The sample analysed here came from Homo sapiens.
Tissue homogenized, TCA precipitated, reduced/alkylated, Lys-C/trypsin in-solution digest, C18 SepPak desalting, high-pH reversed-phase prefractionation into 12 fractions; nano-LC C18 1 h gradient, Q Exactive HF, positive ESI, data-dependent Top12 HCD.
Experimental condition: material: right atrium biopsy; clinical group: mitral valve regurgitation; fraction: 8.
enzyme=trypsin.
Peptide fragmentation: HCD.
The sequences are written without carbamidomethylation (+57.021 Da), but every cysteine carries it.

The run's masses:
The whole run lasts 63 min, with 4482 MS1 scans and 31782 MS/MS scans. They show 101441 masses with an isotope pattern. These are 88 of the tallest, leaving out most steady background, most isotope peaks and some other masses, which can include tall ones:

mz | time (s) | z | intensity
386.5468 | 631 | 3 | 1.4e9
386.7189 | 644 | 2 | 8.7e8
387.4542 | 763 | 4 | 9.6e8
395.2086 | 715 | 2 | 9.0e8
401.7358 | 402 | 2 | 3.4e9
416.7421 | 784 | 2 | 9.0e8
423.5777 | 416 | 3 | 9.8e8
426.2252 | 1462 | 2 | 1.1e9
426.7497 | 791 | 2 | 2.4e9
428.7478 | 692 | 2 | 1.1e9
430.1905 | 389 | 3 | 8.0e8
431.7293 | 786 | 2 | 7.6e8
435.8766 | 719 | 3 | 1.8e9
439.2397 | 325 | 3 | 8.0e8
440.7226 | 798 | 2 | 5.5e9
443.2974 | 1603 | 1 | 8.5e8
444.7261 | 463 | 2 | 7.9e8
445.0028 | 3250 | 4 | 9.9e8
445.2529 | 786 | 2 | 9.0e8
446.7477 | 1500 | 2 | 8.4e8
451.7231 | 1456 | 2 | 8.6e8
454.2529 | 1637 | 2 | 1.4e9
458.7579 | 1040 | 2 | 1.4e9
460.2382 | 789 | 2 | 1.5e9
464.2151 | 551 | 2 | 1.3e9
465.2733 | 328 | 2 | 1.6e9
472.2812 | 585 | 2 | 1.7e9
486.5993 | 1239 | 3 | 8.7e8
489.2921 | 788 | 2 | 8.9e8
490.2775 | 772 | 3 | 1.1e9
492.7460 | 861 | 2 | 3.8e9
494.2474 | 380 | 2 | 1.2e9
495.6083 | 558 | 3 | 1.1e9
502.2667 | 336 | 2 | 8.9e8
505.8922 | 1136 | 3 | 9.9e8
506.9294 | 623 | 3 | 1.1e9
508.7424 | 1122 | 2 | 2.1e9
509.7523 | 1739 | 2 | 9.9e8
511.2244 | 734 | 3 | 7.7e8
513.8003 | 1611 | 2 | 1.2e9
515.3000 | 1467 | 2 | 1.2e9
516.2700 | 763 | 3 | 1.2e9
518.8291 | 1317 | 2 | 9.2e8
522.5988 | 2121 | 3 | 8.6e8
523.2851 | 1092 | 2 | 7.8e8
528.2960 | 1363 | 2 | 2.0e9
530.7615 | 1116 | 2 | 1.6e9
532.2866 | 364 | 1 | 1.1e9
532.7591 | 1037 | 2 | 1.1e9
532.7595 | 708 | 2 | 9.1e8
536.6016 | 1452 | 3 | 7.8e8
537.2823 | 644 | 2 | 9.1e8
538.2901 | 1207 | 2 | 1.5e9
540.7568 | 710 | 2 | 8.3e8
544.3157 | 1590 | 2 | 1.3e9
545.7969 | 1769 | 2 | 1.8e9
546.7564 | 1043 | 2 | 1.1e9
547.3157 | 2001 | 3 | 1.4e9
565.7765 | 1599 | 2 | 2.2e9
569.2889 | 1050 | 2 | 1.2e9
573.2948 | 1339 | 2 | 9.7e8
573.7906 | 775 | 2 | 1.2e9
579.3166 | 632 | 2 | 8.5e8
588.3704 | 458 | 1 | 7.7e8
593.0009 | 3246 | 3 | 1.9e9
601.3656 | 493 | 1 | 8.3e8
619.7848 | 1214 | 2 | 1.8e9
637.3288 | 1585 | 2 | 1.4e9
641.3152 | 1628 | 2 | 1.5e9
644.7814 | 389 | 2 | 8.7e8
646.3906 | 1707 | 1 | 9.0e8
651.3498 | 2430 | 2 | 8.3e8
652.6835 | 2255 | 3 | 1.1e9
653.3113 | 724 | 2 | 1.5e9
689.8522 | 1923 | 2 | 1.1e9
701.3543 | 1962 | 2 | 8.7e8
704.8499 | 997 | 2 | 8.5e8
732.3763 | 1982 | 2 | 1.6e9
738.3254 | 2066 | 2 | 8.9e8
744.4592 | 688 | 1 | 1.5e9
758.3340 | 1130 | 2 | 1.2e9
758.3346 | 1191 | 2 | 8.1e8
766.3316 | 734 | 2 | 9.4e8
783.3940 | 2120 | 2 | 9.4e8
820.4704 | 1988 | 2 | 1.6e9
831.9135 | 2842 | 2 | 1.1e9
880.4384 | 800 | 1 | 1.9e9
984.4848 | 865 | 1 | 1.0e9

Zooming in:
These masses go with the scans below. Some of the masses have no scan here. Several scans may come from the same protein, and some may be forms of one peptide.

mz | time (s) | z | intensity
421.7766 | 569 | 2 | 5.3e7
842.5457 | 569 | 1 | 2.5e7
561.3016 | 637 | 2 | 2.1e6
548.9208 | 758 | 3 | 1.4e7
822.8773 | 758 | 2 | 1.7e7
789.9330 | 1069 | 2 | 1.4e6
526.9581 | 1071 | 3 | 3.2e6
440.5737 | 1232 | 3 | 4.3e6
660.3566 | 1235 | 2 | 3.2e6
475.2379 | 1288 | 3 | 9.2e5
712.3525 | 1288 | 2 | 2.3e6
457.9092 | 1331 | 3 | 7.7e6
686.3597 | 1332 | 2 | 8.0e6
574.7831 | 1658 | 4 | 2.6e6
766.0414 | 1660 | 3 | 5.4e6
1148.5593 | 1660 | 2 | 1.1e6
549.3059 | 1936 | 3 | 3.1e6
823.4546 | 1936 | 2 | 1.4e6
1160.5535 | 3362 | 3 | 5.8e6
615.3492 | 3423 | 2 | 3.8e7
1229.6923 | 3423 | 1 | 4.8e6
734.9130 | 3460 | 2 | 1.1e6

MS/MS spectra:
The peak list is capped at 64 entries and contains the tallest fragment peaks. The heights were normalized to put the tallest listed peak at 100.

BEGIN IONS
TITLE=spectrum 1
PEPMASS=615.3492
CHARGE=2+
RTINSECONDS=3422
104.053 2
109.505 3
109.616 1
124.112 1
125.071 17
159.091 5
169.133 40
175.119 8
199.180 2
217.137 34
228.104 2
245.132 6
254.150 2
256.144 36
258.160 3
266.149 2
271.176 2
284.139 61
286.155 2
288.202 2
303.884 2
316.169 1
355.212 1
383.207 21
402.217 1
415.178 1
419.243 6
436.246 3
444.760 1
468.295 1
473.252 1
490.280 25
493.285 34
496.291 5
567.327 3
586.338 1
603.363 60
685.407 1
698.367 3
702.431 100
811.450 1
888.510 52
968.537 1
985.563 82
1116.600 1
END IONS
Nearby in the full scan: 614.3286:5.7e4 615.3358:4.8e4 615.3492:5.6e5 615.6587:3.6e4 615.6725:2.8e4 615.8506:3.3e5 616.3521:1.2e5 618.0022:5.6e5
Call: LMPWVLAMIR, 99%
Peaks accounted for: y6 702.431, y8 985.563, PW internal 284.139, y5 603.363, y7 888.510, PW-CO internal 256.144, a2 217.137, y8 2+ 493.285, y4 490.280, PWV internal 383.207, y1 175.119, y3 419.243, b2 245.132, imm. W 159.091, PWVL internal 496.291, PWVLA internal 567.327, WV-CO internal 258.160, PWVLAM internal 698.367, y7-NH3 2+ 436.246, y2 288.202, imm. M 104.053, WV internal 286.155, y2-NH3 271.176, y8-NH3 968.537, LAM internal 316.169, MPW internal 415.178, y3-NH3 402.217, y9 1116.600, y4-NH3 473.252, b7 811.450, y7 2+ 444.760, y6-NH3 685.407, y5-NH3 586.338

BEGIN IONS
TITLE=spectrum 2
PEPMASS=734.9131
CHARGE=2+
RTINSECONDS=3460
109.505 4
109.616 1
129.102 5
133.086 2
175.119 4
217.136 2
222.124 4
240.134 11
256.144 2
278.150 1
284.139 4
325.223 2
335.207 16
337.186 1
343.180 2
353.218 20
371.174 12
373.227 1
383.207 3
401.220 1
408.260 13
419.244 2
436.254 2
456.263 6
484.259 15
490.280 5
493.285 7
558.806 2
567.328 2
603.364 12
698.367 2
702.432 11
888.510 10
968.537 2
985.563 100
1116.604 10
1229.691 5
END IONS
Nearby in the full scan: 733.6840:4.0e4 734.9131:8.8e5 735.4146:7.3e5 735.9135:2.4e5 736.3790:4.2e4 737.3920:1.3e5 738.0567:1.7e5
Compared with scan 1, this peptide measures about 239.13 Da heavier. Recurring here: that scan's y3, y4, y5, y6, y7, y8, y8 2+ and y9. Shifted by that mass: scan 1's b2 to 484.259 (b4 here).
Call: (-17.03)-QKLMPWVLAMIR, 99%
Peaks accounted for: y8 985.563, b3 353.218, b3-H2O 335.207, b4 484.259, y5 603.364, b2 240.134, y6 702.432, y7 888.510, y9 1116.604, y8 2+ 493.285, a4 456.263, y10 1229.691, y4 490.280, y1 175.119, b2-H2O 222.124, PW internal 284.139, PWV internal 383.207, PWVLAM internal 698.367, y3 419.244, a3 325.223, y8-NH3 968.537, PW-CO internal 256.144, y9 2+ 558.806, PWVLA internal 567.328, KLM internal 373.227

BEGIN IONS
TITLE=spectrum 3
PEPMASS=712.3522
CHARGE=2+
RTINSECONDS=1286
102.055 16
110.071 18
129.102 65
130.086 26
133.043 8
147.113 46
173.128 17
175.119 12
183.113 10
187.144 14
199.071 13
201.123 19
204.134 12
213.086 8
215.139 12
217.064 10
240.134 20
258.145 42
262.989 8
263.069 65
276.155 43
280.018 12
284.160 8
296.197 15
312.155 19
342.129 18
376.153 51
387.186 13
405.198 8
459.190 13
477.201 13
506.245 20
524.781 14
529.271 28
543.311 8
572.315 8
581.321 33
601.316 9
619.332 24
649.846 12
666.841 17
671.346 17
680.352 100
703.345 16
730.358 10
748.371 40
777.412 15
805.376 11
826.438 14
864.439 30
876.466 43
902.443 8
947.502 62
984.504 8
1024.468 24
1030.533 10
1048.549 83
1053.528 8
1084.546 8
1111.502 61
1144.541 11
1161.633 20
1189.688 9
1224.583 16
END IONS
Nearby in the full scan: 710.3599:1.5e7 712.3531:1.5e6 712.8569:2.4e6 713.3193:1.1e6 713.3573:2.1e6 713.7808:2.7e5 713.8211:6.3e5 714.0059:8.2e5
Call: M(+15.99)DLTAKELTEEK, 99%
Peaks accounted for: precursor-CH4SO 2+ 680.352, y9 1048.549, y1-H2O 129.102, b2 263.069, y8 947.502, b3 376.153, y1 147.113, y2 276.155, y7 876.466, y2-H2O 258.145, y6 748.371, y10 2+ 581.321, y1-NH3 130.086, y5 619.332, y4 506.245, y10 1161.633, b3-CH4SO 312.155, precursor-H2O 2+ 703.345, imm. E 102.055, y9 2+ 524.781, LT-CO internal 187.144, b4 477.201, y3-H2O 387.186, b4-H2O 459.190, b2-CH4SO 199.071, LT internal 215.139, b7 805.376, y6-H2O 730.358, y9-H2O 1030.533, y5-H2O 601.316, b10-CH4SO 1084.546, y3 405.198, y10-H2O 2+ 572.315

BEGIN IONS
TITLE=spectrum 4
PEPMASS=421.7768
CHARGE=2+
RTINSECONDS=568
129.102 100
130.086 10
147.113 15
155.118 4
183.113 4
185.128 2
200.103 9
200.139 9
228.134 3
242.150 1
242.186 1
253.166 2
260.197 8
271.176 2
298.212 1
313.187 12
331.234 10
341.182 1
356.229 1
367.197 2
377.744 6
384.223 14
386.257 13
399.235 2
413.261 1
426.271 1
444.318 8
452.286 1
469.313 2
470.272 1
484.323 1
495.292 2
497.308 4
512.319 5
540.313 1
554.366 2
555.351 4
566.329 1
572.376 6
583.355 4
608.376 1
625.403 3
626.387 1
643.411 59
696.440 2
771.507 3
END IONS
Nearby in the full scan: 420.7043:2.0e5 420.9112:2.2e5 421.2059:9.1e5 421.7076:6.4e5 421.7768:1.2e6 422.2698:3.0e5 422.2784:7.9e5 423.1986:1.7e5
Call: AKAQIALK, 99%
Peaks accounted for: y1-H2O 129.102, y6 643.411, y1 147.113, AQIA internal 384.223, y7 2+ 386.257, AQI internal 313.187, y3 331.234, y1-NH3 130.086, AQ internal 200.103, b2 200.139, y2 260.197, y4 444.318, y7-NH3 2+ 377.744, y5 572.376, b5 512.319, b2-NH3 183.113, b6 583.355, y5-NH3 555.351, y7 771.507, b3 271.176, IA internal 185.128, b3-H2O 253.166, b5-NH3 495.292, b4 399.235, b7 696.440, y2-H2O 242.186, QIAL internal 426.271, a5 484.323, IAL internal 298.212, QI internal 242.150, b6-NH3 566.329, precursor-NH3 2+ 413.261, y6-NH3 626.387

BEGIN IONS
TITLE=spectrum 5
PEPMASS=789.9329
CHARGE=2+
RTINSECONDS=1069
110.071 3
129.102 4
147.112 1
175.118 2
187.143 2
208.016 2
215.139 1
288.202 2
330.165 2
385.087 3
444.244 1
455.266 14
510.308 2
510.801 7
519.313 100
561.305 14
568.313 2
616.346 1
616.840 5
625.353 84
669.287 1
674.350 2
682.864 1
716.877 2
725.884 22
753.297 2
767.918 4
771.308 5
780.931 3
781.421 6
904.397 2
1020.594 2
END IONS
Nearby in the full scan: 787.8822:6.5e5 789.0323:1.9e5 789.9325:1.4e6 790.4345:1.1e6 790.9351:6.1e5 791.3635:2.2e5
Call: TLDPDPAIRRPAEK, 90%
Peaks accounted for: y9 2+ 519.313, y11 2+ 625.353, y9-NH3 2+ 510.801, precursor-NH3 2+ 781.421, b11 2+ 616.840, y1-H2O 129.102, precursor-H2O 2+ 780.931, b13 2+ 716.877, y9-H2O 2+ 510.308, b10 2+ 568.313, a2 187.143, y9-NH3 1020.594, b3 330.165, y12-NH3 2+ 674.350, y4 444.244, y11-H2O 2+ 616.346, b2 215.139, y12 2+ 682.864, y1 147.112

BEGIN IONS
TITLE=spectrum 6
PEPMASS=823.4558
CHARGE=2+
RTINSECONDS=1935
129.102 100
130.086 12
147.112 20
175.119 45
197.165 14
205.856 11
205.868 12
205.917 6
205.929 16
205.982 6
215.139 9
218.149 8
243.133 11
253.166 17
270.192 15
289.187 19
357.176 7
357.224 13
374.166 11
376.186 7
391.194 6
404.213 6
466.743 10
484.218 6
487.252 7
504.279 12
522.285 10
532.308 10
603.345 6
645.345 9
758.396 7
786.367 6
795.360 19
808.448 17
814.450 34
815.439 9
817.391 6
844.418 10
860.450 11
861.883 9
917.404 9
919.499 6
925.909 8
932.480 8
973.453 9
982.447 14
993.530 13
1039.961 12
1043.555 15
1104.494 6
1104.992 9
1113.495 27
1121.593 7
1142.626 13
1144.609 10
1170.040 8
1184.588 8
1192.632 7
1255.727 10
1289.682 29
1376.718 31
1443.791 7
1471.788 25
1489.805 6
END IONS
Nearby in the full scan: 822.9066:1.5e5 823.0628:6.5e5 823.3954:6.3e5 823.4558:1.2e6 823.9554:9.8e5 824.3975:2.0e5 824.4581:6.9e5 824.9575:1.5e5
Call: LRSPAQYQVVLSER, 99%
Peaks accounted for: y1 175.119, precursor-H2O 2+ 814.450, y12 1376.718, y11 1289.682, b13 1471.788, b2-NH3 253.166, b2 270.192, b9 1043.555, b3 357.224, b10 1142.626, y8 993.530, y4 504.279, y3-NH3 374.166, b9 2+ 522.285, y11 2+ 645.345, y4-NH3 487.252, a13 1443.791, y13-NH3 2+ 758.396, y9 1121.593, y10 1192.632, y3 391.194, y5 603.345

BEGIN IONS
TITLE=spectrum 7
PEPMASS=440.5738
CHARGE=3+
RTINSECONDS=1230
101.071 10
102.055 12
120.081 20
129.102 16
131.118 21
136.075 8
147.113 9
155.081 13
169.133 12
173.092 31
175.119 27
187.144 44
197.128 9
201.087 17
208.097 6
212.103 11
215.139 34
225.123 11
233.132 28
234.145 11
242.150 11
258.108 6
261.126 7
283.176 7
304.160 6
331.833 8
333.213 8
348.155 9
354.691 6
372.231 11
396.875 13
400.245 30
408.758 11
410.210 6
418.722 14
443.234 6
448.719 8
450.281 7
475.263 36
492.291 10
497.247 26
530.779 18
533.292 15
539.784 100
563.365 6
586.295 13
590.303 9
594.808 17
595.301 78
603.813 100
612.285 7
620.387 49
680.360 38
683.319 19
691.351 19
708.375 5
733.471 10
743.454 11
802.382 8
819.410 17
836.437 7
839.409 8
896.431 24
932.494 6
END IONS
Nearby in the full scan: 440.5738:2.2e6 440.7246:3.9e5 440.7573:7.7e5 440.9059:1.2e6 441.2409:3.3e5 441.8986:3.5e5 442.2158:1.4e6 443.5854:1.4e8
Call: IQEIQTFRER, 99%
Peaks accounted for: y8 2+ 539.784, y9 2+ 603.813, y7 2+ 475.263, y1 175.119, imm. F 120.081, y5-NH3 691.351, y8-H2O 2+ 530.779, y9-H2O 2+ 594.808, y6-NH3 819.410, y6 2+ 418.722, imm. E 102.055, b2 242.150, b2-NH3 225.123, imm. Q 101.071, y4-NH3 590.303, y6 836.437, y2 304.160, QE internal 258.108, y5 2+ 354.691, y3-NH3 443.234, y6-NH3 2+ 410.210, y7-NH3 932.494, y5 708.375

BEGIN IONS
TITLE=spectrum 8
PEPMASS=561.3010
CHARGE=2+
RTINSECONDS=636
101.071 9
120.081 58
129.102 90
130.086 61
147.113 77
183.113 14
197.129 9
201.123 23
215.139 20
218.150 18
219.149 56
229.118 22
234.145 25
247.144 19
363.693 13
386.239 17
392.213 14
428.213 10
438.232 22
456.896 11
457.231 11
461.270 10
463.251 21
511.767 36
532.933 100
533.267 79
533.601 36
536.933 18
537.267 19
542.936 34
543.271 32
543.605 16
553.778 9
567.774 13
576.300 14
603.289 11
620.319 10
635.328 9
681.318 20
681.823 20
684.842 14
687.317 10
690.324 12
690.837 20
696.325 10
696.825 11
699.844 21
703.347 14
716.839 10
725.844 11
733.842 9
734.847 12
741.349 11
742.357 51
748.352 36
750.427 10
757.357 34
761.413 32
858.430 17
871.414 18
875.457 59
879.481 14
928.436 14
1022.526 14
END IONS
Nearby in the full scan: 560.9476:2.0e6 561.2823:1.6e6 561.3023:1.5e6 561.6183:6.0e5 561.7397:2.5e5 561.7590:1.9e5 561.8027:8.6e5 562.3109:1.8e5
Call: VFNGKDNISK, 99%
Peaks accounted for: y1-H2O 129.102, y1 147.113, y1-NH3 130.086, y8 875.457, imm. F 120.081, a2 219.149, y9 2+ 511.767, b7-H2O 757.357, y7 761.413, y2 234.145, y8 2+ 438.232, b2 247.144, y8-NH3 858.430, y5 576.300, y9 1022.526, y4 461.270

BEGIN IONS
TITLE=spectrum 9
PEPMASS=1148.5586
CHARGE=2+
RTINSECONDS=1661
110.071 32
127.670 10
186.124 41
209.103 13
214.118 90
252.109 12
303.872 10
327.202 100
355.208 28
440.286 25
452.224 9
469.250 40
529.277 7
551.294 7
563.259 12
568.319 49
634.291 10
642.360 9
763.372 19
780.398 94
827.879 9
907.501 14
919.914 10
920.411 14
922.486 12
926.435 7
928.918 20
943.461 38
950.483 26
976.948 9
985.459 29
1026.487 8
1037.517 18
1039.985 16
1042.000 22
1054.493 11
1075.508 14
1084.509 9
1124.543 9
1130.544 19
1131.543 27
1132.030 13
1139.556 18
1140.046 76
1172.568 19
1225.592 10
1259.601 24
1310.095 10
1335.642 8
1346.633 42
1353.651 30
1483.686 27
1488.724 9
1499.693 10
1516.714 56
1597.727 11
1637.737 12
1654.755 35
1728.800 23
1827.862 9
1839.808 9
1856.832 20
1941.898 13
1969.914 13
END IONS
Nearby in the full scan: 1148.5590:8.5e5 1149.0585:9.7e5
Call: NVIIW(+15.99)GNHSSTQYPDVNHAK, 90%
Peaks accounted for: b3 327.202, y7 780.398, b2 214.118, precursor-NH3 2+ 1140.046, b13 1516.714, y5 568.319, y12 1346.633, a2 186.124, y4 469.250, y8 943.461, y15 1654.755, imm. H 110.071, b12 1353.651, y17 2+ 985.459, y3 355.208, y13 1483.686, b8 950.483, b4 440.286, y11 1259.601, b15 1728.800, y18 2+ 1042.000, y16 1856.832, y16 2+ 928.918, y10 1172.568, y7-NH3 763.372, b9 1037.517, precursor-H2O 2+ 1139.556, b18 2+ 1039.985, y16-NH3 2+ 920.411, b19 2+ 1075.508, b17 1941.898, HA internal 209.103, y17 1969.914, PDVNH internal 563.259, NH internal 252.109, y15-NH3 1637.737, a8 922.486, y14 1597.727, y9-NH3 1054.493, y16-H2O 2+ 919.914, b11 1225.592, b13-NH3 1499.693, PDVNHA internal 634.291, b16 1827.862, y4-NH3 452.224, y17-NH3 2+ 976.948, a13 1488.724, y15 2+ 827.879, y16-NH3 1839.808, b5 642.360, b10 1124.543, b12-H2O 1335.642, y5-NH3 551.294, y8-NH3 926.435

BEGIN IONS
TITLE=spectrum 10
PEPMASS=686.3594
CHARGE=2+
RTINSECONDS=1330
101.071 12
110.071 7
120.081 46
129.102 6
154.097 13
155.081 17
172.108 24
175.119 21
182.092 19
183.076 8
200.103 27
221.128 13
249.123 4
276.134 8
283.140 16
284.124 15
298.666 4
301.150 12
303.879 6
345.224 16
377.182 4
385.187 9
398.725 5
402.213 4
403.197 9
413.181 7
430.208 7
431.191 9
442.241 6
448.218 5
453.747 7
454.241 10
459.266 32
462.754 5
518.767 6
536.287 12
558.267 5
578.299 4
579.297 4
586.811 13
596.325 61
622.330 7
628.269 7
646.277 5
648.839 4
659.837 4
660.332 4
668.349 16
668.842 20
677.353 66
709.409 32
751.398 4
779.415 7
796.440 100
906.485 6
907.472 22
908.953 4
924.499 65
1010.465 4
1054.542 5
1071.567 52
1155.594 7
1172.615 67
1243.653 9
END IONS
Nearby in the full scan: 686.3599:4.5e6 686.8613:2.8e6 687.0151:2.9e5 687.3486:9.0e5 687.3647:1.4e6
Call: QATFQSLHNGLR, 99%
Peaks accounted for: y7 796.440, y10 1172.615, precursor-H2O 2+ 677.353, y8 924.499, y5 596.325, y9 1071.567, imm. F 120.081, y6 709.409, y4 459.266, b2 200.103, a2 172.108, y8-NH3 907.472, y1 175.119, b2-H2O 182.092, y3 345.224, b3-H2O 283.140, b3-NH3 284.124, y10 2+ 586.811, TF-CO internal 221.128, a1 101.071, y9 2+ 536.287, b3 301.150, y8-NH3 2+ 454.241, b4-NH3 431.191, y11 1243.653, FQ internal 276.134, b2-NH3 183.076, imm. H 110.071, y11 2+ 622.330, y10-NH3 1155.594, y8-H2O 2+ 453.747, y7-NH3 779.415, b4-H2O 430.208, y8-H2O 906.485, y4-NH3 442.241, y7 2+ 398.725, b5-H2O 558.267, y8 2+ 462.754, b4 448.218, y9-NH3 1054.542, b6-NH3 646.277, y5-NH3 579.297, TFQ internal 377.182, b9-NH3 1010.465, TF internal 249.123, y10-NH3 2+ 578.299

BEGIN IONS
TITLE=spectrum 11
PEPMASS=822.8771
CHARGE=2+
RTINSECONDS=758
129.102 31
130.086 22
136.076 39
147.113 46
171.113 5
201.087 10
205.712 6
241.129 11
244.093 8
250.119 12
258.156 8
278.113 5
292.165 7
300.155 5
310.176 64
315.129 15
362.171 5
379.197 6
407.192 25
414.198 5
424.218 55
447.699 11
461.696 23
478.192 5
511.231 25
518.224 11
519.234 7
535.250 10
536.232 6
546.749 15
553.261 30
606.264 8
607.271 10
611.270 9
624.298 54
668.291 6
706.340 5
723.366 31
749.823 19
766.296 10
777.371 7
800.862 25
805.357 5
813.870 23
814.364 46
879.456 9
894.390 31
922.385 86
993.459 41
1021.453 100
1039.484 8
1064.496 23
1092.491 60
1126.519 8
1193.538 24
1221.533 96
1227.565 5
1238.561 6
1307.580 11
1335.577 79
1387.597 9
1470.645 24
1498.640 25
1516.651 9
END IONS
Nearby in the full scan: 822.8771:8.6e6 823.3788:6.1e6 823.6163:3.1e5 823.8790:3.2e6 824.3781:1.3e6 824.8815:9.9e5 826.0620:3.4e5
Call: TRCTSCGVVAENYK, 99%
Peaks accounted for: b9 1021.453, b11 1221.533, b8 922.385, b12 1335.577, y2 310.176, b10 1092.491, y3 424.218, y5 624.298, precursor-NH3 2+ 814.364, y1 147.113, a9 993.459, imm. Y 136.076, y1-H2O 129.102, a8 894.390, y6 723.366, y4 553.261, y3-NH3 407.192, b13 1498.640, b9 2+ 511.231, a13 1470.645, a11 1193.538, precursor-H2O 2+ 813.870, b8 2+ 461.696, a10 1064.496, y1-NH3 130.086, b13 2+ 749.823, AEN internal 315.129, b10 2+ 546.749, NY-CO internal 250.119, b2-NH3 241.129, a12 1307.580, y4-H2O 535.250, AE internal 201.087, b6 766.296, y5-NH3 607.271, b11 2+ 611.270, y8 879.456, y12 1387.597, EN internal 244.093, b2 258.156, y10 1126.519, y9 1039.484, b5 606.264, y2-H2O 292.165, b4 519.234, y4-NH3 536.232, b12 2+ 668.291, VAEN internal 414.198, VAE internal 300.155, y6-NH3 706.340, VA internal 171.113, NY internal 278.113, y11 1227.565, AENY internal 478.192

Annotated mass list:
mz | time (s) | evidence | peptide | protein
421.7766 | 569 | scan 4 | AKAQIALK | MDH1
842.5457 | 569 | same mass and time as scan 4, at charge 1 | AKAQIALK | MDH1
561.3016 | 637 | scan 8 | VFNGKDNISK | CD36
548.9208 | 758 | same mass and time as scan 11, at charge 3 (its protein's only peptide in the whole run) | TRCTSCGVVAENYK | SIRT5 (rests on one peptide)
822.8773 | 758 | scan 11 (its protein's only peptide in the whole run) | TRCTSCGVVAENYK | SIRT5 (rests on one peptide)
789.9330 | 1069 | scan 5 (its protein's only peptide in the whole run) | TLDPDPAIRRPAEK | CSE1L (rests on one peptide)
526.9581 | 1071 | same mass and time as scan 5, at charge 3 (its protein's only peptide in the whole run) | TLDPDPAIRRPAEK | CSE1L (rests on one peptide)
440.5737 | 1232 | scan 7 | IQEIQTFRER | CAP2
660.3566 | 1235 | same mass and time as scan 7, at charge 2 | IQEIQTFRER | CAP2
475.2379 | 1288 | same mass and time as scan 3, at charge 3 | M(+15.99)DLTAKELTEEK | MDH1
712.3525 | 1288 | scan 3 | M(+15.99)DLTAKELTEEK | MDH1
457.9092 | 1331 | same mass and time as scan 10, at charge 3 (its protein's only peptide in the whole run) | QATFQSLHNGLR | CRADD (rests on one peptide)
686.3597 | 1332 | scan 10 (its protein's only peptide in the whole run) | QATFQSLHNGLR | CRADD (rests on one peptide)
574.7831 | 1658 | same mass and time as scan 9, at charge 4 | NVIIW(+15.99)GNHSSTQYPDVNHAK | MDH1
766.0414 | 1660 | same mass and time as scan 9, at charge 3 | NVIIW(+15.99)GNHSSTQYPDVNHAK | MDH1
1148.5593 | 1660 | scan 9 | NVIIW(+15.99)GNHSSTQYPDVNHAK | MDH1
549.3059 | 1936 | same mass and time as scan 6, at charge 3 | LRSPAQYQVVLSER | NAPRT
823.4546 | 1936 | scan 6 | LRSPAQYQVVLSER | NAPRT
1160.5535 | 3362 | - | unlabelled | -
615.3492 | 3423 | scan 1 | LMPWVLAMIR | GSTT1
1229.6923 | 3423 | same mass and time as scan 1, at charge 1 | LMPWVLAMIR | GSTT1
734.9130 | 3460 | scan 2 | (-17.03)-QKLMPWVLAMIR | GSTT1

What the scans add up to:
- Scans 1 and 2: 2 peptides of Glutathione S-transferase theta-1 (GSTT1, P30711). These scans cover residues 229-240 of its 240 residues.
- Scans 3, 4 and 9: 3 peptides of Malate dehydrogenase, cytoplasmic (MDH1, P40925). These scans cover residues 163-170, 180-199 and 313-324 of its 334 residues.